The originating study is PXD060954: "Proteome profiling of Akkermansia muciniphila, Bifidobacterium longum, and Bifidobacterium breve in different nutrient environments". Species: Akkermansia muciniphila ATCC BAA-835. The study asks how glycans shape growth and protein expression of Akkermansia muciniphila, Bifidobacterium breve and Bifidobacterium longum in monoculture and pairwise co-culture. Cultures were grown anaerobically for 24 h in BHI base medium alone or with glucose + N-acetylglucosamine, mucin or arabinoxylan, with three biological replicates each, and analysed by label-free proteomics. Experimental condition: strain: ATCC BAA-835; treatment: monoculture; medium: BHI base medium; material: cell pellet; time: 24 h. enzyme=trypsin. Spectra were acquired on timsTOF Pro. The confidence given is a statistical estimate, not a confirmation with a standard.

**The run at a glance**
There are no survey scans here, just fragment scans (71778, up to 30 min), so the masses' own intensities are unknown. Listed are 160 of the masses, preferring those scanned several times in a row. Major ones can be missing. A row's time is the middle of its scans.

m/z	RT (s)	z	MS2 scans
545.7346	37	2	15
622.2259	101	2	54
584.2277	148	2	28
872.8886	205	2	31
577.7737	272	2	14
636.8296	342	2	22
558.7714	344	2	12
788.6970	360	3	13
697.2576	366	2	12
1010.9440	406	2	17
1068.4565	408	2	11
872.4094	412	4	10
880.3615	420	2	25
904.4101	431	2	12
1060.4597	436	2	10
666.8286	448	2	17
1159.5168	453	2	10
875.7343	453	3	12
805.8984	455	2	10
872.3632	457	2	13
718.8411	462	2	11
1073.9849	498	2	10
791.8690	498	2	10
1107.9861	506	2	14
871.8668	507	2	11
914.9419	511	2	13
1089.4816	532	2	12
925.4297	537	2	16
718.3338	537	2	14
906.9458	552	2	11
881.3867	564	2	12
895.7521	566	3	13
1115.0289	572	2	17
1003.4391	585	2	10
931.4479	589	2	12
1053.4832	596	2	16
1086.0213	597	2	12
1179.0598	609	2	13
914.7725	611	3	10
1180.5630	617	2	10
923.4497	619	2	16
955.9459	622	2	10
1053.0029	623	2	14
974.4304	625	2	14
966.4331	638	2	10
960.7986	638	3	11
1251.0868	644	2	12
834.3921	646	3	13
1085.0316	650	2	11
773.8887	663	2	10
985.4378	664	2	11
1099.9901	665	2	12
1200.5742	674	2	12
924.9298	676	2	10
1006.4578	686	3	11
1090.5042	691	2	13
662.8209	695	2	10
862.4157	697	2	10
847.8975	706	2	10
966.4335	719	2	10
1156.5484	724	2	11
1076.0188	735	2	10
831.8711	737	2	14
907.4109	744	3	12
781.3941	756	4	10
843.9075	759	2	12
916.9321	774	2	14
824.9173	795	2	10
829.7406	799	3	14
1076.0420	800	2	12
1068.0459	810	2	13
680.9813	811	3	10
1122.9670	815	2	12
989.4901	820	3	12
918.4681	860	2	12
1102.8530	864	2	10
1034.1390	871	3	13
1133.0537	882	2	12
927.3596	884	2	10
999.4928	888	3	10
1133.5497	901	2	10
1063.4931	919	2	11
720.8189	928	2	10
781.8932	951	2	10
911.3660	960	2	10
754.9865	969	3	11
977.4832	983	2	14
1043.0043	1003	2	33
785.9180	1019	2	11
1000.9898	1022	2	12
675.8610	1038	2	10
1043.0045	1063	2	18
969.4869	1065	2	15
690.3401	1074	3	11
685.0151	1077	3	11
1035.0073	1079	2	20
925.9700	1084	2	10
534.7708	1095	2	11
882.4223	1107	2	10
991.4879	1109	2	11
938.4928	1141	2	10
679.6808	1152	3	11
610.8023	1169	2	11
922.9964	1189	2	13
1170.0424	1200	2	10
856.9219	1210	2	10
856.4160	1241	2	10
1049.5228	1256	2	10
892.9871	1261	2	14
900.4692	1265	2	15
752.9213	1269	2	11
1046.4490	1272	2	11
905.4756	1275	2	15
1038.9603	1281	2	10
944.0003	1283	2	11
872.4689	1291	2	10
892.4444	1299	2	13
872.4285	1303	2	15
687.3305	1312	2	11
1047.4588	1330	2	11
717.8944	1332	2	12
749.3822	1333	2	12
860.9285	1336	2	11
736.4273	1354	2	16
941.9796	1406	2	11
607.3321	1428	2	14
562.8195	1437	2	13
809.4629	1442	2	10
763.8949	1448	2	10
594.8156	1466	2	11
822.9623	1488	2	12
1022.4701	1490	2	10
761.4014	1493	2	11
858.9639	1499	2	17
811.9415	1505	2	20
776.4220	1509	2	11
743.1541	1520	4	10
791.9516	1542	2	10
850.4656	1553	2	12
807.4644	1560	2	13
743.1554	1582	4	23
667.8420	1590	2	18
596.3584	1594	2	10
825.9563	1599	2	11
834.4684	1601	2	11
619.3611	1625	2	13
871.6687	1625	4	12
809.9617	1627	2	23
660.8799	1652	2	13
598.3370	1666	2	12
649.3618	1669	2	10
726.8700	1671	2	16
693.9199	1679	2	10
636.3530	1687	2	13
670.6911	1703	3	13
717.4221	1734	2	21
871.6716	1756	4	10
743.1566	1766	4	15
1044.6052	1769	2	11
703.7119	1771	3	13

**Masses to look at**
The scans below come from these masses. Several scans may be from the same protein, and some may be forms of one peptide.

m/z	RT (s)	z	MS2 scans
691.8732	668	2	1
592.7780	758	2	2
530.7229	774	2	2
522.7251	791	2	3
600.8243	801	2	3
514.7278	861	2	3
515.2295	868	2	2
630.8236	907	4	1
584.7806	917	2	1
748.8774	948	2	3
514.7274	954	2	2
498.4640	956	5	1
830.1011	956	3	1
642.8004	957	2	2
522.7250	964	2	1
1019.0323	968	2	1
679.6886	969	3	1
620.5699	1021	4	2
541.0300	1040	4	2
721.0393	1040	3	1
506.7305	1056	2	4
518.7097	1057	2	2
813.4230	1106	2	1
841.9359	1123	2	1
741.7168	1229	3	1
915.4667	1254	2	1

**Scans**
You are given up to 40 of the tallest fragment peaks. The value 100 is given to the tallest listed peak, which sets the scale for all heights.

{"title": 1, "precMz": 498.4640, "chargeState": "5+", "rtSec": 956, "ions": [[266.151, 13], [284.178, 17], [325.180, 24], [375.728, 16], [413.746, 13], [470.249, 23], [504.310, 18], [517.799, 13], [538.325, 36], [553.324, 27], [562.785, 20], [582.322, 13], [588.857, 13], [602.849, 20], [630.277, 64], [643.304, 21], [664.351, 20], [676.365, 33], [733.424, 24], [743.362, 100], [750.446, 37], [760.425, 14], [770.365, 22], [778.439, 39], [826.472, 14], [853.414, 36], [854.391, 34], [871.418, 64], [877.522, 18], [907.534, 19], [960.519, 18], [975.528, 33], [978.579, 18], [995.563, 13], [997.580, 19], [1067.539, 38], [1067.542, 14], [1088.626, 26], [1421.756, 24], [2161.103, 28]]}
Assignments: 470.249 -> y3, 630.277 -> y4, 743.362 -> y5, 871.418 -> y6, 1067.542 -> y8, 562.785 -> y9^2, 2161.103 -> y18, 538.325 -> b6, 553.324 -> b11^2, 602.849 -> b12^2, 1421.756 -> b14, 854.391 -> y6-NH3, 975.528 -> b10-NH3, 1088.626 -> b11-NH3
Top hit: AAGKPIDKPNLVC[+57.0215]GPVQIC[+57.0215]WHK
Match probability: 90%
Protein: Glutamate decarboxylase (Amuc_0372, B2UN99)

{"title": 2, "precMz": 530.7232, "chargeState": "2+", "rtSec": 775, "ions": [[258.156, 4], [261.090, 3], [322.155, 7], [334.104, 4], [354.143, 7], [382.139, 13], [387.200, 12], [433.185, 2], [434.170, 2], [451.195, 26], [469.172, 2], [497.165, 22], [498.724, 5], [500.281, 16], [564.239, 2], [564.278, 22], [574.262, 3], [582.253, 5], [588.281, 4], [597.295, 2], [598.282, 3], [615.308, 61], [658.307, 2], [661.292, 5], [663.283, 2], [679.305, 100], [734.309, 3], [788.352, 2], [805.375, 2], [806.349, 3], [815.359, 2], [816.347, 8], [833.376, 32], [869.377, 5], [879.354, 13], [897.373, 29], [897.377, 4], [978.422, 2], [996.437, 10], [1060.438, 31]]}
Assignments: 322.155 -> y2, 451.195 -> y3, 564.278 -> y4, 679.305 -> y5, 897.377 -> y6, 382.139 -> b2, 497.165 -> b3, 258.156 -> y2-CH4SO, 387.200 -> y3-CH4SO, 433.185 -> y3-H2O, 434.170 -> y3-NH3, 500.281 -> y4-CH4SO, 615.308 -> y5-CH4SO, 661.292 -> y5-H2O, 833.376 -> y6-CH4SO, 354.143 -> a2, 469.172 -> a3, 498.724 -> parent-CH4SO^2, 1060.438 -> parent, 334.104 -> int(W[+31.9898]D)
Top hit: YW[+31.9898]DIEM[+15.9949]R
Match probability: 90%
Protein: Glutamate decarboxylase (Amuc_0372, B2UN99)

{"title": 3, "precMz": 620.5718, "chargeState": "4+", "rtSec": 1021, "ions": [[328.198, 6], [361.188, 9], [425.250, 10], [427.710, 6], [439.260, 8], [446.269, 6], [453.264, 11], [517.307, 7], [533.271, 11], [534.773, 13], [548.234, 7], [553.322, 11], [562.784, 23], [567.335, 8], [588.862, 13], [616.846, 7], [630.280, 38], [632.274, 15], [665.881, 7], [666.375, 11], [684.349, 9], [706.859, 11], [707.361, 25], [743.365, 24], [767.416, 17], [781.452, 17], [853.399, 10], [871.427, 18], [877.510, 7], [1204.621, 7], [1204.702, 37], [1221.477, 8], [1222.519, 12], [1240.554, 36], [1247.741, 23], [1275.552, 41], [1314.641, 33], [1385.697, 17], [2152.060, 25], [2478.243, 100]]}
Compared with scan 1, this peptide measures about 9.03 Da lighter. Recurring here: that scan's b11^2, y4, y5, y6 and y9^2. Shifted by that mass: scan 1's y18 to 2152.060.
Assignments: 630.280 -> y4, 743.365 -> y5, 871.427 -> y6, 562.784 -> y9^2, 1275.552 -> y10, 2152.060 -> y18, 1204.621 -> y21^2, 328.198 -> b4, 425.250 -> b5, 781.452 -> b8, 553.322 -> b11^2, 1204.702 -> b12, 706.859 -> b14^2, 427.710 -> y6-NH3^2, 632.274 -> int(PNLVC[+47.9847]G)
Top hit: AAGKPIDKPNLVC[+47.9847]GPVQIC[+57.0215]WHK
Match probability: 90%
Protein: Glutamate decarboxylase (Amuc_0372, B2UN99)

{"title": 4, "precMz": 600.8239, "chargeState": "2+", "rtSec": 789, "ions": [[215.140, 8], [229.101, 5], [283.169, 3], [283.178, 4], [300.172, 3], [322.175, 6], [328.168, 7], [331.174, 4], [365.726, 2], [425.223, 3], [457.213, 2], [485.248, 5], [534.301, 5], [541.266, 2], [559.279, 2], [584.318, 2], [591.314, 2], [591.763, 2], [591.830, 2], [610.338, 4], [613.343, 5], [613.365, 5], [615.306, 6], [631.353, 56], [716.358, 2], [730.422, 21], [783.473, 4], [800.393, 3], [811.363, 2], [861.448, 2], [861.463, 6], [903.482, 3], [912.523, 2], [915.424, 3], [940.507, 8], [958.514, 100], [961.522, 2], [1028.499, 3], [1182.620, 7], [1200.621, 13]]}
Assignments: 534.301 -> y4, 631.353 -> y5, 730.422 -> y6, 861.463 -> y7, 958.514 -> y8, 331.174 -> y2-H2O, 322.175 -> b3-H2O, 215.140 -> a2, 229.101 -> int(PM), 328.168 -> int(PMV), 425.223 -> int(PMVP), 485.248 -> int(PGKW[+15.9949]), 610.338 -> int(PMVPGK)
Top hit: EIPMVPGKW[+15.9949]K
Match probability: 70%
Protein: Glutamate decarboxylase (Amuc_0372, B2UN99), if the peptide is right

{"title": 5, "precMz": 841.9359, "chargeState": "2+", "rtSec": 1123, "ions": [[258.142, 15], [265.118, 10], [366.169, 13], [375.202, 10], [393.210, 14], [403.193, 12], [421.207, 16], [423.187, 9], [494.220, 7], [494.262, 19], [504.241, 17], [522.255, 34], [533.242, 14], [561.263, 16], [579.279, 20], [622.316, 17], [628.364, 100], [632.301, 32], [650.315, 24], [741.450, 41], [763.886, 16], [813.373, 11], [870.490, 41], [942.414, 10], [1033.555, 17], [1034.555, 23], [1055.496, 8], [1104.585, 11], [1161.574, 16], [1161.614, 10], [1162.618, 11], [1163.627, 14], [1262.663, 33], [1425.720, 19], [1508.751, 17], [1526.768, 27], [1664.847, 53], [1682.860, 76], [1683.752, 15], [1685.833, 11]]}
Assignments: 628.364 -> y6, 741.450 -> y7, 870.490 -> y8, 1033.555 -> y9, 1104.585 -> y10, 1161.614 -> y11, 1262.663 -> y12, 1425.720 -> y13, 1526.768 -> y14, 763.886 -> y14^2, 258.142 -> b3, 421.207 -> b4, 522.255 -> b5, 579.279 -> b6, 650.315 -> b7, 813.373 -> b8, 942.414 -> b9, 1055.496 -> b10, 1508.751 -> y14-H2O, 403.193 -> b4-H2O, 504.241 -> b5-H2O, 561.263 -> b6-H2O, 632.301 -> b7-H2O, 393.210 -> a4, 494.262 -> a5, 622.316 -> a7, 1682.860 -> parent, 265.118 -> int(TY), 423.187 -> int(TYTG), 1162.618 -> y11 isotope, 1163.627 -> y11 2nd isotope
Top hit: GVTYTGAYELPAEIAK
Match probability: 99%
Protein: Glutamate decarboxylase (Amuc_0372, B2UN99)

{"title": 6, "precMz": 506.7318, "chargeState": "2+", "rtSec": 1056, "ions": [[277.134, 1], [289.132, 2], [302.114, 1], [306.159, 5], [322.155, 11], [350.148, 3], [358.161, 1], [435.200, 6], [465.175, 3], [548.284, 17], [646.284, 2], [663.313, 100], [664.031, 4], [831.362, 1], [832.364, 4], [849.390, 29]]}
Assignments: 306.159 -> y2, 435.200 -> y3, 548.284 -> y4, 663.313 -> y5, 849.390 -> y6, 350.148 -> b2, 465.175 -> b3, 289.132 -> y2-NH3, 646.284 -> y5-NH3, 832.364 -> y6-NH3, 322.155 -> a2, 302.114 -> int(WD), 358.161 -> int(DIE)
Top hit: YWDIEMR
Match probability: 99%
Protein: Glutamate decarboxylase (Amuc_0372, B2UN99)

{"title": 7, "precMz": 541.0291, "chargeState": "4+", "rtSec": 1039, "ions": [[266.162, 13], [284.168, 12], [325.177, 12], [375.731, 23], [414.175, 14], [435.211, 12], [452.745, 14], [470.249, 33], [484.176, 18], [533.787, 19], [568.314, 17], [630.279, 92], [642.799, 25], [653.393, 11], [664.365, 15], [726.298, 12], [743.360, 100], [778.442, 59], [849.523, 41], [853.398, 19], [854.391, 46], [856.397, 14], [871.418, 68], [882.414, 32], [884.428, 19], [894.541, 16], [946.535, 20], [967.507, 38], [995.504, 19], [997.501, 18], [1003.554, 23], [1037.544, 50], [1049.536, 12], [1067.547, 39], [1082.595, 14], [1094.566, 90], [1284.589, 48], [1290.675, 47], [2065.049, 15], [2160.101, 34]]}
Relative to scan 1, the neutral mass is about 327.20 Da lighter. Shared peaks include scan 1's y3, y4, y5, y6 and y8. Moved by the same mass: scan 1's b14 to 1094.566 (b10 here).
Assignments: 284.168 -> y2, 470.249 -> y3, 630.279 -> y4, 743.360 -> y5, 871.418 -> y6, 1067.547 -> y8, 1284.589 -> y10, 642.799 -> y10^2, 778.442 -> b7, 1037.544 -> b9, 1094.566 -> b10, 1290.675 -> b12, 266.162 -> y2-H2O, 854.391 -> y6-NH3, 414.175 -> int(VC[+57.0215]GP), 484.176 -> int(C[+57.0215]WH)
Top hit: PIDKPNLVC[+57.0215]GPVQIC[+57.0215]WHK
Match probability: 99%
Protein: Glutamate decarboxylase (Amuc_0372, B2UN99)

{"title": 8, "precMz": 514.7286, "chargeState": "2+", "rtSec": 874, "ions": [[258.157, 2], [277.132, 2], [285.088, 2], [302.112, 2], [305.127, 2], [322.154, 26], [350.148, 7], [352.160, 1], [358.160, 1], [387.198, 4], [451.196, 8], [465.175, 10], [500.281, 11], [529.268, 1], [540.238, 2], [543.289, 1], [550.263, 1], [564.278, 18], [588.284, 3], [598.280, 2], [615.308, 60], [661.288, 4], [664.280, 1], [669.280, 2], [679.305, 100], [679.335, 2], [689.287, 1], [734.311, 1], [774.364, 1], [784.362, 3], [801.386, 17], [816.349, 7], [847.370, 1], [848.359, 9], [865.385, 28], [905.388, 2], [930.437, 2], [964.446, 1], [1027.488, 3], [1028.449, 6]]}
Relative to scan 6, the neutral mass is about 15.99 Da heavier. The peaks in common include scan 6's b2 and b3. Moved by the same mass: scan 6's y2 to 322.154, y3 to 451.196, y4 to 564.278, y5 to 679.305, y6 to 865.385.
Assignments: 322.154 -> y2, 451.196 -> y3, 564.278 -> y4, 679.305 -> y5, 865.385 -> y6, 350.148 -> b2, 465.175 -> b3, 258.157 -> y2-CH4SO, 305.127 -> y2-NH3, 387.198 -> y3-CH4SO, 500.281 -> y4-CH4SO, 615.308 -> y5-CH4SO, 801.386 -> y6-CH4SO, 847.370 -> y6-H2O, 848.359 -> y6-NH3, 689.287 -> b5-H2O, 1028.449 -> parent, 302.112 -> int(WD), 358.160 -> int(DIE)
Top hit: YWDIEM[+15.9949]R
Match probability: 99%
Protein: Glutamate decarboxylase (Amuc_0372, B2UN99)

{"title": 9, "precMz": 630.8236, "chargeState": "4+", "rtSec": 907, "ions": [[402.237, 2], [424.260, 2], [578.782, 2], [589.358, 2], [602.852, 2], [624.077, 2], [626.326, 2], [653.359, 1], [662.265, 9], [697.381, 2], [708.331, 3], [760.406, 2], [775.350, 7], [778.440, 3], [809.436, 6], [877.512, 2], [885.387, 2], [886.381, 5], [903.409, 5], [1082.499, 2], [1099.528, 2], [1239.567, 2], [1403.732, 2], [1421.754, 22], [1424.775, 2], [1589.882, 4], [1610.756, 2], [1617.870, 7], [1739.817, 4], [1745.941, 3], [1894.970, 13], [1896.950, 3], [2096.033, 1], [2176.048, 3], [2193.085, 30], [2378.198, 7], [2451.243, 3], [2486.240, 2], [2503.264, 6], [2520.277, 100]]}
Compared with scan 1, the neutral mass is about 31.98 Da heavier. Recurring here: scan 1's b12^2 and b14. Moved by the same mass, divided by the ion's charge: that scan's y4 to 662.265, y5 to 775.350, y6 to 903.409, y8 to 1099.528, y9^2 to 578.782.
Assignments: 662.265 -> y4, 775.350 -> y5, 903.409 -> y6, 1099.528 -> y8, 578.782 -> y9^2, 708.331 -> y11^2, 1739.817 -> y14, 2096.033 -> y17, 2193.085 -> y18, 2378.198 -> y20, 653.359 -> b7, 602.852 -> b12^2, 402.237 -> b12^3, 1421.754 -> b14, 1617.870 -> b16, 809.436 -> b16^2, 1745.941 -> b17, 886.381 -> y6-NH3, 1082.499 -> y8-NH3, 2176.048 -> y18-NH3, 1403.732 -> b14-H2O, 1589.882 -> a16, 626.326 -> parent-H2O^4, 2520.277 -> parent
Top hit: AAGKPIDKPNLVC[+57.0215]GPVQIC[+57.0215]W[+31.9898]HK
Match probability: 85%
Protein: Glutamate decarboxylase (Amuc_0372, B2UN99)

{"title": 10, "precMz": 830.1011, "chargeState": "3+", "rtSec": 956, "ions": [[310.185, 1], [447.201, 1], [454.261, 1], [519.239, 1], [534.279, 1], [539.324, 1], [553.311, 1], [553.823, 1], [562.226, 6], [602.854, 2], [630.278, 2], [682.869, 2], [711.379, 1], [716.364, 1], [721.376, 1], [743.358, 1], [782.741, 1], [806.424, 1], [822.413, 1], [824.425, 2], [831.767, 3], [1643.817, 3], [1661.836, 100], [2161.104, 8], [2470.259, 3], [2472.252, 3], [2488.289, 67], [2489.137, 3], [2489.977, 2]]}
Same neutral mass as scan 1, in a different charge state and at about the same time. Shared peaks include scan 1's b11^2, b12^2, y4, y5 and y18.
Assignments: 630.278 -> y4, 743.358 -> y5, 534.279 -> y8^2, 2161.104 -> y18, 782.741 -> y20^3, 806.424 -> y21^3, 553.311 -> b11^2, 602.854 -> b12^2, 682.869 -> b13^2, 711.379 -> b14^2, 310.185 -> b4-H2O, 824.425 -> parent-NH3^3, 2488.289 -> parent
Top hit: AAGKPIDKPNLVC[+57.0215]GPVQIC[+57.0215]WHK
Match probability: 90%
Protein: Glutamate decarboxylase (Amuc_0372, B2UN99)

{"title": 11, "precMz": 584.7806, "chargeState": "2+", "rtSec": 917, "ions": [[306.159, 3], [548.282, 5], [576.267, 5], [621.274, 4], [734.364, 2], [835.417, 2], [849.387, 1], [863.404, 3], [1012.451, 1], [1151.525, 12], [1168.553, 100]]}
Relative to scan 6, the neutral mass is about 156.10 Da heavier. Shared peaks include scan 6's y2, y4 and y6. Shifted by that mass: scan 6's b3 to 621.274 (b4 here).
Assignments: 306.159 -> y2, 548.282 -> y4, 849.387 -> y6, 1012.451 -> y7, 621.274 -> b4, 734.364 -> b5, 863.404 -> b6, 576.267 -> parent-NH3^2, 1168.553 -> parent
Top hit: RYWDIEMR
Match probability: 99%
Protein: Glutamate decarboxylase (Amuc_0372, B2UN99)

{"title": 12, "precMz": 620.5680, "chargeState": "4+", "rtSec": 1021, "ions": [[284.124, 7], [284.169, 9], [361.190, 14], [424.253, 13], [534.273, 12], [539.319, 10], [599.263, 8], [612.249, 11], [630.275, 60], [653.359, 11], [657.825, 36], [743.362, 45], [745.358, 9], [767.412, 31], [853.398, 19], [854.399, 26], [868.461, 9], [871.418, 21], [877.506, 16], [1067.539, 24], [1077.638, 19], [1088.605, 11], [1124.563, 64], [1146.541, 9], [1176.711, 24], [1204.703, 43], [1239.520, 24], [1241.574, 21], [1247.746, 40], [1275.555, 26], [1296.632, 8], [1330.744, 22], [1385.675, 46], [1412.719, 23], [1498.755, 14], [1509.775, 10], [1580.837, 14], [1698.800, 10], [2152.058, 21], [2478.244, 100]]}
The same precursor as scan 3 and at about the same time. Recurring here: scan 3's b12, y4, y5, y6, y10 and y18.
Assignments: 284.169 -> y2, 630.275 -> y4, 743.362 -> y5, 871.418 -> y6, 1067.539 -> y8, 534.273 -> y8^2, 1124.563 -> y9, 1275.555 -> y10, 1698.800 -> y14, 2152.058 -> y18, 653.359 -> b7, 1204.703 -> b12, 1412.719 -> b14, 1509.775 -> b15, 854.399 -> y6-NH3, 1088.605 -> b11-NH3, 1176.711 -> a12, 424.253 -> int(PNLV)
Top hit: AAGKPIDKPNLVC[+47.9847]GPVQIC[+57.0215]WHK
Match probability: 90%
Protein: Glutamate decarboxylase (Amuc_0372, B2UN99)

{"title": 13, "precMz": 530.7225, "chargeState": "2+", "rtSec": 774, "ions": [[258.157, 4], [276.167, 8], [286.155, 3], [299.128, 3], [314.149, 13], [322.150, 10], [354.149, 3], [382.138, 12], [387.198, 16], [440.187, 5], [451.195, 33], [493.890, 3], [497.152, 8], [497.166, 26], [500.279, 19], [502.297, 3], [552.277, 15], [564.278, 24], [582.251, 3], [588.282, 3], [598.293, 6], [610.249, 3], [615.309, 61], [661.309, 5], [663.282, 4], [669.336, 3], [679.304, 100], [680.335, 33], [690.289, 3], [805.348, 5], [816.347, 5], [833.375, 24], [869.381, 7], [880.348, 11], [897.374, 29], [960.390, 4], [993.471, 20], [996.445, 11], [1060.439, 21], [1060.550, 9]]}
Same precursor as scan 2 and at about the same time. Shared peaks include that scan's b2, b3, y2, y3, y4, y5 and y6.
Assignments: 322.150 -> y2, 451.195 -> y3, 564.278 -> y4, 679.304 -> y5, 897.374 -> y6, 382.138 -> b2, 497.166 -> b3, 610.249 -> b4, 258.157 -> y2-CH4SO, 387.198 -> y3-CH4SO, 500.279 -> y4-CH4SO, 615.309 -> y5-CH4SO, 833.375 -> y6-CH4SO, 880.348 -> y6-NH3, 440.187 -> y6-H2O^2, 582.251 -> a4, 1060.439 -> parent
Top hit: YW[+31.9898]DIEM[+15.9949]R
Match probability: 90%
Protein: Glutamate decarboxylase (Amuc_0372, B2UN99)

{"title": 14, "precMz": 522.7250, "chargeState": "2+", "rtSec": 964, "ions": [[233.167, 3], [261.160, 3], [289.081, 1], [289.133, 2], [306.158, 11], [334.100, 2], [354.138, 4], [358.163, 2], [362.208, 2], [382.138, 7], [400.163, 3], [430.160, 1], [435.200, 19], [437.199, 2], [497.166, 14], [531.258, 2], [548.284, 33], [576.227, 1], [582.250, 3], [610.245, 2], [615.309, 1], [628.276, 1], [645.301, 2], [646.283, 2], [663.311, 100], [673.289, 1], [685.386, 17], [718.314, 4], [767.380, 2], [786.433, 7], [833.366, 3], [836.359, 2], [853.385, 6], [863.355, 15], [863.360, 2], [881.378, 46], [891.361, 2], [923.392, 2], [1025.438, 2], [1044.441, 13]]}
Against scan 13, the neutral mass is about 15.99 Da lighter. Recurring here: that scan's b2, b3 and b4. Shifted by that mass: scan 13's y2 to 306.158, y3 to 435.200, y4 to 548.284, y5 to 663.311, y6 to 881.378.
Assignments: 306.158 -> y2, 435.200 -> y3, 548.284 -> y4, 663.311 -> y5, 881.378 -> y6, 382.138 -> b2, 497.166 -> b3, 610.245 -> b4, 289.133 -> y2-NH3, 531.258 -> y4-NH3, 645.301 -> y5-H2O, 646.283 -> y5-NH3, 863.360 -> y6-H2O, 582.250 -> a4, 1044.441 -> parent, 334.100 -> int(W[+31.9898]D), 576.227 -> int(W[+31.9898]DIE)
Top hit: YW[+31.9898]DIEMR
Match probability: 90%
Protein: Glutamate decarboxylase (Amuc_0372, B2UN99)

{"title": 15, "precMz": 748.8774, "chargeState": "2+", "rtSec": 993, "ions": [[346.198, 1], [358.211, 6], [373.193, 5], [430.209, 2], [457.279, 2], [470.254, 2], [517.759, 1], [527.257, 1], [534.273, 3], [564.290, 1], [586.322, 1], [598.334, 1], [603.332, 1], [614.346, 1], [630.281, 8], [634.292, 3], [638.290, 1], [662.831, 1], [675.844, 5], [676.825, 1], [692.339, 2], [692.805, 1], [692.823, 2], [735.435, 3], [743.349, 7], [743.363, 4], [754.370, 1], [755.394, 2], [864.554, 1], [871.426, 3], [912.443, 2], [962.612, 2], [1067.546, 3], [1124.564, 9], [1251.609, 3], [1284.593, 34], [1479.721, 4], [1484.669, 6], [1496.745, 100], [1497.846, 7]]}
Compared with scan 7, the neutral mass is about 664.35 Da lighter. Recurring here: scan 7's y3, y4, y5, y6, y8 and y10. Shifted by that mass: that scan's b9 to 373.193 (b3 here), b10 to 430.209 (b4 here).
Assignments: 470.254 -> y3, 630.281 -> y4, 743.363 -> y5, 871.426 -> y6, 1067.546 -> y8, 534.273 -> y8^2, 1124.564 -> y9, 1284.593 -> y10, 692.339 -> y11^2, 373.193 -> b3, 430.209 -> b4, 527.257 -> b5, 634.292 -> y10-NH3^2, 1496.745 -> parent
Top hit: LVC[+57.0215]GPVQIC[+57.0215]WHK
Match probability: 99%
Protein: Glutamate decarboxylase (Amuc_0372, B2UN99)

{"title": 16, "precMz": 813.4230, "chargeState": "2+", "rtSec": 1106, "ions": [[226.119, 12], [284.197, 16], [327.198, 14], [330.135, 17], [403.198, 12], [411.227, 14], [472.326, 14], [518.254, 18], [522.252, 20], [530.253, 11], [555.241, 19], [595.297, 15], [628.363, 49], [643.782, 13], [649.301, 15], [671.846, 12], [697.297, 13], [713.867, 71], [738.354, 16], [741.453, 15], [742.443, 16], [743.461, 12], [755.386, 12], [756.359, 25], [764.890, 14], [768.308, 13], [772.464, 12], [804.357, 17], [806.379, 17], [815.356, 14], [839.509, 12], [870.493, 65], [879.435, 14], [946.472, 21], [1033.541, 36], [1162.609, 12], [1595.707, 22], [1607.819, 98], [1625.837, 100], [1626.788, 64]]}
Relative to scan 5, the neutral mass is about 57.03 Da lighter. The peaks in common include scan 5's y6, y7, y8 and y9. Moved by the same mass: scan 5's b6 to 522.252 (b5 here), b8 to 756.359 (b7 here).
Assignments: 628.363 -> y6, 741.453 -> y7, 870.493 -> y8, 1033.541 -> y9, 522.252 -> b5, 756.359 -> b7, 755.386 -> y14-NH3^2, 738.354 -> b7-H2O, 1625.837 -> parent
Top hit: VTYTGAYELPAEIAK
Match probability: 90%
Protein: Glutamate decarboxylase (Amuc_0372, B2UN99)

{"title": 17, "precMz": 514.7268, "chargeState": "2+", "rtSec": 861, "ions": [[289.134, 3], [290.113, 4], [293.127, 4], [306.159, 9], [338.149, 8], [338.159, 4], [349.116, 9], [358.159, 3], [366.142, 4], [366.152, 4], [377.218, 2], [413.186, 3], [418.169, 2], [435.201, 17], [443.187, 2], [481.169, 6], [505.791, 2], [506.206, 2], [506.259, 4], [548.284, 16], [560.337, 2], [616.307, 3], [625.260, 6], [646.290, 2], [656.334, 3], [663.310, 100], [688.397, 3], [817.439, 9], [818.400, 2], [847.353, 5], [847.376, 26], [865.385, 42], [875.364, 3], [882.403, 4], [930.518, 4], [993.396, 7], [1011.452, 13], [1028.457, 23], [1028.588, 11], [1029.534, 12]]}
Relative to scan 6, the neutral mass is about 15.99 Da heavier. Shared peaks include scan 6's y2, y3, y4 and y5. Shifted by that mass: that scan's b2 to 366.142, b3 to 481.169, y6 to 865.385.
Assignments: 306.159 -> y2, 435.201 -> y3, 548.284 -> y4, 663.310 -> y5, 865.385 -> y6, 366.142 -> b2, 481.169 -> b3, 289.134 -> y2-NH3, 418.169 -> y3-NH3, 646.290 -> y5-NH3, 847.376 -> y6-H2O, 338.149 -> a2, 358.159 -> int(DIE)
Top hit: YW[+15.9949]DIEMR
Match probability: 90%
Protein: Glutamate decarboxylase (Amuc_0372, B2UN99)

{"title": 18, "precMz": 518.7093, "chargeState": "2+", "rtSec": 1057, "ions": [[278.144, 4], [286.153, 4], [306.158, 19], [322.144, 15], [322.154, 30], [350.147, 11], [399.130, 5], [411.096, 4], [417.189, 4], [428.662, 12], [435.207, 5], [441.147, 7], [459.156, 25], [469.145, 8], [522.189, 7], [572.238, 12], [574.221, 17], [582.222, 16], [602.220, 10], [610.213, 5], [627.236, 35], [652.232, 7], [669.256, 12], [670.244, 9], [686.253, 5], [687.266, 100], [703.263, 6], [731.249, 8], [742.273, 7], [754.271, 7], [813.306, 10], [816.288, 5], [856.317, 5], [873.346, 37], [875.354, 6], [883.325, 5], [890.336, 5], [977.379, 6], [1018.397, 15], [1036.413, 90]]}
Compared with scan 6, the neutral mass is about 23.95 Da heavier. The peaks in common include scan 6's b2 and y2. Moved by the same mass: that scan's y3 to 459.156, y4 to 572.238, y5 to 687.266, y6 to 873.346.
Assignments: 306.158 -> y2, 459.156 -> y3, 572.238 -> y4, 687.266 -> y5, 873.346 -> y6, 350.147 -> b2, 731.249 -> b5, 441.147 -> y3-H2O, 669.256 -> y5-H2O, 670.244 -> y5-NH3, 856.317 -> y6-NH3, 428.662 -> y6-NH3^2, 322.154 -> a2, 703.263 -> a5
Top hit: YWDIEMR with an aluminium ion in place of three protons (+23.958 Da) (unlocalised)
Match probability: 90%
Protein: Glutamate decarboxylase (Amuc_0372, B2UN99)

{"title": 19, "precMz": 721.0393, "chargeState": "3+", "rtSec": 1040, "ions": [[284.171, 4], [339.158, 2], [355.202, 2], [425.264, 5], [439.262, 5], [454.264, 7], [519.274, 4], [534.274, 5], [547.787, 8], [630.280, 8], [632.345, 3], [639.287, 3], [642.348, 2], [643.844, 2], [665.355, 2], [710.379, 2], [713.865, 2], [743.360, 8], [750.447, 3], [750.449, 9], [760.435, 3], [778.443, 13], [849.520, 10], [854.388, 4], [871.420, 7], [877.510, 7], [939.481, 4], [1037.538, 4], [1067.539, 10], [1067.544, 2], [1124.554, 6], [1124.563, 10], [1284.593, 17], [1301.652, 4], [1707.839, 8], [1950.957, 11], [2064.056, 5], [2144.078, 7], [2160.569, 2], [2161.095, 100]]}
Same neutral mass as scan 7, in a different charge state and at about the same time. The peaks in common include that scan's b7, b9, y2, y4, y5, y6, y8 and y10.
Assignments: 284.171 -> y2, 630.280 -> y4, 743.360 -> y5, 871.420 -> y6, 1067.544 -> y8, 534.274 -> y8^2, 1124.563 -> y9, 1284.593 -> y10, 1707.839 -> y14, 1950.957 -> y16, 2064.056 -> y17, 454.264 -> b4, 665.355 -> b6, 778.443 -> b7, 877.510 -> b8, 439.262 -> b8^2, 1037.538 -> b9, 519.274 -> b9^2, 547.787 -> b10^2, 854.388 -> y6-NH3, 760.435 -> b7-H2O, 750.449 -> a7, 849.520 -> a8, 2161.095 -> parent
Top hit: PIDKPNLVC[+57.0215]GPVQIC[+57.0215]WHK
Match probability: 99%
Protein: Glutamate decarboxylase (Amuc_0372, B2UN99)

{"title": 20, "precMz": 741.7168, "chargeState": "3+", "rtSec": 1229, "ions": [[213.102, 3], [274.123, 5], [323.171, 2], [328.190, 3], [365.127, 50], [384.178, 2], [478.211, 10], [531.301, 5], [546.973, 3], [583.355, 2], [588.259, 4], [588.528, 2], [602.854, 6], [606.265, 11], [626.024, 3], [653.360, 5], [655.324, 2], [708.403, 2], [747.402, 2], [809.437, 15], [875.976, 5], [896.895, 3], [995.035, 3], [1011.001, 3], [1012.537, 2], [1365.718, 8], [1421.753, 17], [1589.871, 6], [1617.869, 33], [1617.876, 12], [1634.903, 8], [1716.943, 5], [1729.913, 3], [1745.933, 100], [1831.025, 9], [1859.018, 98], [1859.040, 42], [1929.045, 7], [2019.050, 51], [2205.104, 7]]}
Compared with scan 10, the neutral mass is about 265.15 Da lighter. Recurring here: scan 10's b12^2. Shifted by that mass: scan 10's y4 to 365.127 (y2 here), y5 to 478.211 (y3 here).
Assignments: 365.127 -> y2, 478.211 -> y3, 606.265 -> y4, 653.360 -> b7, 602.854 -> b12^2, 1421.753 -> b14, 1617.876 -> b16, 809.437 -> b16^2, 1745.933 -> b17, 1859.018 -> b18, 2019.050 -> b19, 588.259 -> y4-H2O, 1589.871 -> a16, 1831.025 -> a18, 274.123 -> int(IC[+57.0215])
Top hit: AAGKPIDKPNLVC[+57.0215]GPVQIC[+57.0215]W
Match probability: 90%
Protein: Glutamate decarboxylase (Amuc_0372, B2UN99)

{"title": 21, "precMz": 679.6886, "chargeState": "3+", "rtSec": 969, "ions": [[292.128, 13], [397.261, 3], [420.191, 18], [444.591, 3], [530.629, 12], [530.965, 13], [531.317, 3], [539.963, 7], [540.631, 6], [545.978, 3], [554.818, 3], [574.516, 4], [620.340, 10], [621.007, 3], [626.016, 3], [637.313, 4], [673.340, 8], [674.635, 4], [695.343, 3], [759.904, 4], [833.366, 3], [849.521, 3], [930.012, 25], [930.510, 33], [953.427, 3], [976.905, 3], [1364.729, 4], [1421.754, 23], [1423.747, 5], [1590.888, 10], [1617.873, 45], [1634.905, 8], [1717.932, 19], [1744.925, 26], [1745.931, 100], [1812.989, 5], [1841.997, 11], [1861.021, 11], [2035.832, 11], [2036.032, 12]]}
Compared with scan 20, the neutral mass is about 186.08 Da lighter. Shared peaks include that scan's b14, b16 and b17. Moved by the same mass: that scan's y3 to 292.128 (y2 here), y4 to 420.191 (y3 here).
Assignments: 292.128 -> y2, 420.191 -> y3, 673.340 -> y6, 833.366 -> y7, 1364.729 -> b13, 1421.754 -> b14, 759.904 -> b15^2, 1617.873 -> b16, 1745.931 -> b17, 930.012 -> b18^2, 1841.997 -> b18-NH3, 1717.932 -> a17, 930.510 -> b18^2 isotope
Top hit: AAGKPIDKPNLVC[+57.0215]GPVQIC[+57.0215]
Match probability: 85%
Protein: Glutamate decarboxylase (Amuc_0372, B2UN99)

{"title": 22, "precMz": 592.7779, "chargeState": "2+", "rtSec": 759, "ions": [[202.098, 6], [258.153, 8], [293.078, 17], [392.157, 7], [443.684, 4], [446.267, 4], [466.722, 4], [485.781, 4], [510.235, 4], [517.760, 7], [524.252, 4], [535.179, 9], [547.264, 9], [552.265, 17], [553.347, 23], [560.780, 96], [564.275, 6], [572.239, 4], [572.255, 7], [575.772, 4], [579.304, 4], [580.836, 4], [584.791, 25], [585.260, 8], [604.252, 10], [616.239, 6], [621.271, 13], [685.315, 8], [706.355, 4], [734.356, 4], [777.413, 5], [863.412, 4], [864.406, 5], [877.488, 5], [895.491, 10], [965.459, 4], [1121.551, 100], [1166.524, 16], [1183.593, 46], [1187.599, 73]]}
Against scan 11, the neutral mass is about 15.99 Da heavier. Recurring here: that scan's b4, b5 and b6. Shifted by that mass: scan 11's y4 to 564.275.
Assignments: 564.275 -> y4, 621.271 -> b4, 734.356 -> b5, 863.412 -> b6, 547.264 -> y4-NH3, 604.252 -> b4-NH3, 560.780 -> parent-CH4SO^2
Top hit: RYWDIEM[+15.9949]R
Match probability: 50%
Protein: Glutamate decarboxylase (Amuc_0372, B2UN99), if the peptide is right

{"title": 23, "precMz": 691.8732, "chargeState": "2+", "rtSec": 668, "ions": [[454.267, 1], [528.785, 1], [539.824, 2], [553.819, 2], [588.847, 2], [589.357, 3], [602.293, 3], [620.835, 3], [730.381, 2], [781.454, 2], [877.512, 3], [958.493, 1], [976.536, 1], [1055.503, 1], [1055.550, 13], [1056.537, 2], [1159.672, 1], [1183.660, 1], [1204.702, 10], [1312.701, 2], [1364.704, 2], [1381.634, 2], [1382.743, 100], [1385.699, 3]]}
Relative to scan 12, the neutral mass is about 1096.51 Da lighter. Shared peaks include that scan's b12. Shifted by that mass: scan 12's y14 to 602.293 (y5 here), y18 to 1055.550 (y9 here).
Assignments: 602.293 -> y5, 730.381 -> y6, 958.493 -> y8, 1055.550 -> y9, 1183.660 -> y10, 620.835 -> y11^2, 781.454 -> b8, 1204.702 -> b12, 1382.743 -> parent, 454.267 -> int(KPID)
Top hit: AAGKPIDKPNLVC[+57.0215]
Match probability: 99%
Protein: Glutamate decarboxylase (Amuc_0372, B2UN99)

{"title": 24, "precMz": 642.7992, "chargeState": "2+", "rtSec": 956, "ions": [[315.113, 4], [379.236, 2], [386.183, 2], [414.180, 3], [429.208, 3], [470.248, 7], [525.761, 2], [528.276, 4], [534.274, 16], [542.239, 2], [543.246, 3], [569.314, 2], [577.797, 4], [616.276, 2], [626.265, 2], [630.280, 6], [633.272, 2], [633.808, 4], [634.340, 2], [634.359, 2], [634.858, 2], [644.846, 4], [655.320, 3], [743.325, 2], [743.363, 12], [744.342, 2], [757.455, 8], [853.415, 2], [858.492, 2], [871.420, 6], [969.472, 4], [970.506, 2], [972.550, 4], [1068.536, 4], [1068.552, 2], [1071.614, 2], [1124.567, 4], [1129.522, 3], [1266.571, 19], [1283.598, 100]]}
Against scan 15, this peptide measures about 212.16 Da lighter. Shared peaks include that scan's y3, y4, y5, y6, y8^2 and y9.
Assignments: 470.248 -> y3, 630.280 -> y4, 743.363 -> y5, 871.420 -> y6, 970.506 -> y7, 534.274 -> y8^2, 1124.567 -> y9, 315.113 -> b3, 414.180 -> b4, 542.239 -> b5, 655.320 -> b6, 525.761 -> y8-NH3^2, 386.183 -> a4
Top hit: C[+57.0215]GPVQIC[+57.0215]WHK
Match probability: 99%
Protein: Glutamate decarboxylase (Amuc_0372, B2UN99)

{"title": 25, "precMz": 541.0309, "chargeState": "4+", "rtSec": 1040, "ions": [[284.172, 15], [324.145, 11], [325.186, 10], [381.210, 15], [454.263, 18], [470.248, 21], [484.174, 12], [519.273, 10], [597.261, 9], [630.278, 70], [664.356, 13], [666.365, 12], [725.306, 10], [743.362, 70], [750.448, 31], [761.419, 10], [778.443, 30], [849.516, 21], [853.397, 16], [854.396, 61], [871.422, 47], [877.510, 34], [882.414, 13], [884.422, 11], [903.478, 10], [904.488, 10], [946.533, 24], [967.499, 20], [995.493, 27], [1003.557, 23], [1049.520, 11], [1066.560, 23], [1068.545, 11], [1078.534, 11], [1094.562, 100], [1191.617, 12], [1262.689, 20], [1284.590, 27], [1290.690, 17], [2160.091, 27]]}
The same neutral mass as scan 19, at another charge and at about the same time. Shared peaks include that scan's b7, b8, b9^2, y2, y4, y5, y6 and y10.
Assignments: 284.172 -> y2, 470.248 -> y3, 630.278 -> y4, 743.362 -> y5, 871.422 -> y6, 1284.590 -> y10, 454.263 -> b4, 778.443 -> b7, 877.510 -> b8, 519.273 -> b9^2, 1094.562 -> b10, 1191.617 -> b11, 1290.690 -> b12, 854.396 -> y6-NH3, 761.419 -> b7-NH3, 381.210 -> b7-NH3^2, 750.448 -> a7, 849.516 -> a8, 1066.560 -> a10, 1262.689 -> a12, 324.145 -> int(WH), 325.186 -> int(PNL), 484.174 -> int(C[+57.0215]WH), 597.261 -> int(IC[+57.0215]WH)
Top hit: PIDKPNLVC[+57.0215]GPVQIC[+57.0215]WHK
Match probability: 99%
Protein: Glutamate decarboxylase (Amuc_0372, B2UN99)

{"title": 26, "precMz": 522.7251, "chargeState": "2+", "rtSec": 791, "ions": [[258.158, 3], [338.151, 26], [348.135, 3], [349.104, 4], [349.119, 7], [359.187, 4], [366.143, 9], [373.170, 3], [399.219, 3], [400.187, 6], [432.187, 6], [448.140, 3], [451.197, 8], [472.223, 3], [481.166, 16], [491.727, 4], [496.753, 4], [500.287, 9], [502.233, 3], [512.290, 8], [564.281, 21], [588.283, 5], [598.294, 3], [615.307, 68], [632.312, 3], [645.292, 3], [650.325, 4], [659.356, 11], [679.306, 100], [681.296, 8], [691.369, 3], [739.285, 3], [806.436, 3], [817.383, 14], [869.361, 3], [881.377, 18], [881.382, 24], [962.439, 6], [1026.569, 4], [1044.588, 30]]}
Against scan 8, the neutral mass is about 15.99 Da heavier. Recurring here: scan 8's y3, y4 and y5. Moved by the same mass: scan 8's b2 to 366.143, b3 to 481.166, y6 to 881.382.
Assignments: 451.197 -> y3, 564.281 -> y4, 679.306 -> y5, 881.382 -> y6, 366.143 -> b2, 481.166 -> b3, 615.307 -> y5-CH4SO, 817.383 -> y6-CH4SO, 432.187 -> y6-H2O^2, 348.135 -> b2-H2O, 338.151 -> a2
Top hit: YW[+15.9949]DIEM[+15.9949]R
Match probability: 90%
Protein: Glutamate decarboxylase (Amuc_0372, B2UN99)

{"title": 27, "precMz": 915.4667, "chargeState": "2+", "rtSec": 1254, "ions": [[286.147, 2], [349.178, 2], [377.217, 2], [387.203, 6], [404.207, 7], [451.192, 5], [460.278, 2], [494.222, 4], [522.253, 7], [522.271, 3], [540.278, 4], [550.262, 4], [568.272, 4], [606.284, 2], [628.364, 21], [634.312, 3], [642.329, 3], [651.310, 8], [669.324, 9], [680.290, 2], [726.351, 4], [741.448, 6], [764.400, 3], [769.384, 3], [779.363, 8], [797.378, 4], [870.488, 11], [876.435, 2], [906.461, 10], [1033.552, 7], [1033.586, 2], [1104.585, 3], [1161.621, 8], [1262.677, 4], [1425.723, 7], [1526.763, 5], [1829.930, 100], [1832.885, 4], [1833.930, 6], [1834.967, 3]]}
Against scan 5, this peptide measures about 147.06 Da heavier. The peaks in common include that scan's y7, y8, y9, y10, y11, y12, y13 and y14. Shifted by that mass: scan 5's b4 to 568.272 (b5 here), b5 to 669.324 (b6 here), b6 to 726.351 (b7 here), b7 to 797.378 (b8 here).
Assignments: 460.278 -> y4, 628.364 -> y6, 741.448 -> y7, 870.488 -> y8, 1033.552 -> y9, 1104.585 -> y10, 1161.621 -> y11, 1262.677 -> y12, 1425.723 -> y13, 1526.763 -> y14, 568.272 -> b5, 669.324 -> b6, 726.351 -> b7, 797.378 -> b8, 387.203 -> b4-H2O, 550.262 -> b5-H2O, 651.310 -> b6-H2O, 779.363 -> b8-H2O, 540.278 -> a5, 769.384 -> a8, 906.461 -> parent-H2O^2, 1829.930 -> parent
Top hit: FGVTYTGAYELPAEIAK
Match probability: 99%
Protein: Glutamate decarboxylase (Amuc_0372, B2UN99)

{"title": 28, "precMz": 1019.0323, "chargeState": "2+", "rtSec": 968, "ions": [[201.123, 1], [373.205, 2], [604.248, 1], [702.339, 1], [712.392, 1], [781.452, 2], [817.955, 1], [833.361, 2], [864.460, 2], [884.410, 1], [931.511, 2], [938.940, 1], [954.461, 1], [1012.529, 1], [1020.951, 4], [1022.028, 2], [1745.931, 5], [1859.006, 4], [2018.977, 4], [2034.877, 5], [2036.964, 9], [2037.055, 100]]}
Assignments: 833.361 -> y7, 781.452 -> b8, 1745.931 -> b17, 1859.006 -> b18, 864.460 -> b17-H2O^2, 2037.055 -> parent
Top hit: AAGKPIDKPNLVC[+57.0215]GPVQIC[+57.0215]
Match probability: 60%
Protein: Glutamate decarboxylase (Amuc_0372, B2UN99), if the peptide is right

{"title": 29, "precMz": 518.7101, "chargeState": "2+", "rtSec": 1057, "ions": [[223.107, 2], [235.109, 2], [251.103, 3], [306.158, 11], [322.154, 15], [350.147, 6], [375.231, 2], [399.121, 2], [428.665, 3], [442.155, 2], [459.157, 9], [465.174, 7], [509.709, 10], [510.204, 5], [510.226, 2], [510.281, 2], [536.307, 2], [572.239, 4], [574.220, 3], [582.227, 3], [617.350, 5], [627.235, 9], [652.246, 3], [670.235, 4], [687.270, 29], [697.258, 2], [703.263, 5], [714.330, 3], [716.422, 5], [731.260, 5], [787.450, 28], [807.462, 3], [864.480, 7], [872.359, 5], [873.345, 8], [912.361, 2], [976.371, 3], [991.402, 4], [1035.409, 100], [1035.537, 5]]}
The same precursor as scan 18 and at about the same time. Recurring here: that scan's b2, b5, y2, y3, y4, y5 and y6.
Assignments: 306.158 -> y2, 459.157 -> y3, 572.239 -> y4, 687.270 -> y5, 873.345 -> y6, 350.147 -> b2, 465.174 -> b3, 731.260 -> b5, 670.235 -> y5-NH3, 428.665 -> y6-NH3^2, 322.154 -> a2, 703.263 -> a5, 509.709 -> parent-H2O^2
Top hit: YWDIEMR with an aluminium ion in place of three protons (+23.958 Da); the site is not settled
Match probability: 90%
Protein: Glutamate decarboxylase (Amuc_0372, B2UN99)

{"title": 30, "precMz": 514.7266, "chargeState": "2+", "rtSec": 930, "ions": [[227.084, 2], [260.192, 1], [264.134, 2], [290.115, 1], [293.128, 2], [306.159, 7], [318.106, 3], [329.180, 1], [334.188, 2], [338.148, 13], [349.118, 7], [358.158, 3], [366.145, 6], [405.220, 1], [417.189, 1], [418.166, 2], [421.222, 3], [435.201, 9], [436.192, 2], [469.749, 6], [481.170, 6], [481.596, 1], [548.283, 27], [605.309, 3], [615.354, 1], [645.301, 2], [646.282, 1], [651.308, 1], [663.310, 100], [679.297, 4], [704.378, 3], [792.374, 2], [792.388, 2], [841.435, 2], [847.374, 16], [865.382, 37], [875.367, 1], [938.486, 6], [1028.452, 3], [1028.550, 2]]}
Same precursor as scan 17. Shared peaks include that scan's b2, b3, y2, y3, y4, y5 and y6.
Assignments: 306.159 -> y2, 435.201 -> y3, 548.283 -> y4, 663.310 -> y5, 865.382 -> y6, 366.145 -> b2, 481.170 -> b3, 417.189 -> y3-H2O, 645.301 -> y5-H2O, 646.282 -> y5-NH3, 847.374 -> y6-H2O, 338.148 -> a2, 1028.452 -> parent, 290.115 -> int(W[+15.9949]D-CO), 318.106 -> int(W[+15.9949]D), 358.158 -> int(DIE)
Top hit: YW[+15.9949]DIEMR
Match probability: 90%
Protein: Glutamate decarboxylase (Amuc_0372, B2UN99)

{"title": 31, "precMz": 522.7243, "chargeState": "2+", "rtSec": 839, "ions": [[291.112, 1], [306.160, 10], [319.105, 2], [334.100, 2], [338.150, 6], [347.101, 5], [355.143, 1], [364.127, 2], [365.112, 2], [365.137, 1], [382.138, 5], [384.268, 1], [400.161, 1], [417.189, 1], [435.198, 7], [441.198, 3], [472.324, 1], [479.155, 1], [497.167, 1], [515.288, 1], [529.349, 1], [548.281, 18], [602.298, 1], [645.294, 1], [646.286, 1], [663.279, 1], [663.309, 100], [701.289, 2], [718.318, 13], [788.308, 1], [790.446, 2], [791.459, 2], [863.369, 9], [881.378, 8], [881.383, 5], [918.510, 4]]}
The same precursor as scan 14, but 2 min earlier. Shared peaks include that scan's b2, b3, y2, y3, y4, y5 and y6.
Assignments: 306.160 -> y2, 435.198 -> y3, 548.281 -> y4, 663.309 -> y5, 881.383 -> y6, 441.198 -> y6^2, 382.138 -> b2, 497.167 -> b3, 417.189 -> y3-H2O, 645.294 -> y5-H2O, 646.286 -> y5-NH3, 863.369 -> y6-H2O, 364.127 -> b2-H2O, 479.155 -> b3-H2O, 334.100 -> int(W[+31.9898]D)
Top hit: YW[+31.9898]DIEMR
Match probability: 90%
Protein: Glutamate decarboxylase (Amuc_0372, B2UN99)

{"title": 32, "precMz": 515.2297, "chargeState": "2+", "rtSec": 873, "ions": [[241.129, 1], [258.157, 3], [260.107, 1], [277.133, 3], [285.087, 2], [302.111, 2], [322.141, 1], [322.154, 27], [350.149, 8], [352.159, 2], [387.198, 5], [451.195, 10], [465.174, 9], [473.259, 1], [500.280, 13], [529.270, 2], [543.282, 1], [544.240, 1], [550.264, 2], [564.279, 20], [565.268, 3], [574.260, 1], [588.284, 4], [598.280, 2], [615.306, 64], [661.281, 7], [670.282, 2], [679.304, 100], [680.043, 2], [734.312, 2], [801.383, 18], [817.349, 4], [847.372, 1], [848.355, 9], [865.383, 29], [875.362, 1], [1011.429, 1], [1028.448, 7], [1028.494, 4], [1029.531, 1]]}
Assignments: 322.154 -> y2, 451.195 -> y3, 564.279 -> y4, 679.304 -> y5, 865.383 -> y6, 350.149 -> b2, 465.174 -> b3, 258.157 -> y2-CH4SO, 387.198 -> y3-CH4SO, 500.280 -> y4-CH4SO, 615.306 -> y5-CH4SO, 801.383 -> y6-CH4SO, 847.372 -> y6-H2O, 848.355 -> y6-NH3, 1028.448 -> parent, 302.111 -> int(WD), 544.240 -> int(WDIE)
Top hit: YWDIEM[+15.9949]R picked at isotope +1
Match probability: 99%
Protein: Glutamate decarboxylase (Amuc_0372, B2UN99)

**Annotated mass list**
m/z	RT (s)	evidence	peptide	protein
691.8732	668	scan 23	AAGKPIDKPNLVC[+57.0215]	Glutamate decarboxylase (B2UN99)
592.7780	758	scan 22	RYWDIEM[+15.9949]R (uncertain)	Glutamate decarboxylase (B2UN99), if the peptide is right
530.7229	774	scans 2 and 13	YW[+31.9898]DIEM[+15.9949]R	Glutamate decarboxylase (B2UN99)
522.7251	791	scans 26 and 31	YW[+31.9898]DIEMR	Glutamate decarboxylase (B2UN99)
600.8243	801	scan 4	EIPMVPGKW[+15.9949]K (uncertain)	Glutamate decarboxylase (B2UN99), if the peptide is right
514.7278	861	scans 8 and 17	YWDIEM[+15.9949]R	Glutamate decarboxylase (B2UN99)
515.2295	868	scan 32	YWDIEM[+15.9949]R picked at isotope +1	Glutamate decarboxylase (B2UN99)
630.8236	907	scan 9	AAGKPIDKPNLVC[+57.0215]GPVQIC[+57.0215]W[+31.9898]HK	Glutamate decarboxylase (B2UN99)
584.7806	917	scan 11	RYWDIEMR	Glutamate decarboxylase (B2UN99)
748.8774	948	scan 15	LVC[+57.0215]GPVQIC[+57.0215]WHK	Glutamate decarboxylase (B2UN99)
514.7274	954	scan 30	YW[+15.9949]DIEMR	Glutamate decarboxylase (B2UN99)
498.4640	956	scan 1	AAGKPIDKPNLVC[+57.0215]GPVQIC[+57.0215]WHK	Glutamate decarboxylase (B2UN99)
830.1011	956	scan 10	AAGKPIDKPNLVC[+57.0215]GPVQIC[+57.0215]WHK	Glutamate decarboxylase (B2UN99)
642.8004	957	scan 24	C[+57.0215]GPVQIC[+57.0215]WHK	Glutamate decarboxylase (B2UN99)
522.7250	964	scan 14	YW[+31.9898]DIEMR	Glutamate decarboxylase (B2UN99)
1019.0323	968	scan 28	AAGKPIDKPNLVC[+57.0215]GPVQIC[+57.0215] (uncertain)	Glutamate decarboxylase (B2UN99), if the peptide is right
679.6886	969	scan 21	AAGKPIDKPNLVC[+57.0215]GPVQIC[+57.0215]	Glutamate decarboxylase (B2UN99)
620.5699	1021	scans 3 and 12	AAGKPIDKPNLVC[+47.9847]GPVQIC[+57.0215]WHK	Glutamate decarboxylase (B2UN99)
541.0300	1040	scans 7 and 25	PIDKPNLVC[+57.0215]GPVQIC[+57.0215]WHK	Glutamate decarboxylase (B2UN99)
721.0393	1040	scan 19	PIDKPNLVC[+57.0215]GPVQIC[+57.0215]WHK	Glutamate decarboxylase (B2UN99)
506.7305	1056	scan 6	YWDIEMR	Glutamate decarboxylase (B2UN99)
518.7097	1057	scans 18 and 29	YWDIEMR with an aluminium ion in place of three protons (+23.958 Da) (unlocalised)	Glutamate decarboxylase (B2UN99)
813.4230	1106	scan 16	VTYTGAYELPAEIAK	Glutamate decarboxylase (B2UN99)
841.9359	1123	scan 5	GVTYTGAYELPAEIAK	Glutamate decarboxylase (B2UN99)
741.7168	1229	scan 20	AAGKPIDKPNLVC[+57.0215]GPVQIC[+57.0215]W	Glutamate decarboxylase (B2UN99)
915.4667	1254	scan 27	FGVTYTGAYELPAEIAK	Glutamate decarboxylase (B2UN99)

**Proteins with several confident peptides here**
- Scans 1, 2, 3, 5, 6, 7, 8, 9, 10, 11, 12, 13, 14, 15, 16, 17, 18, 19, 20, 21, 23, 24, 25, 26, 27, 29, 30, 31 and 32: 12 peptides of Glutamate decarboxylase (Amuc_0372, B2UN99). These scans cover residues 145-166, 169-176 and 207-223 of its 466 residues. Scans 4, 22 and 28 may belong here too.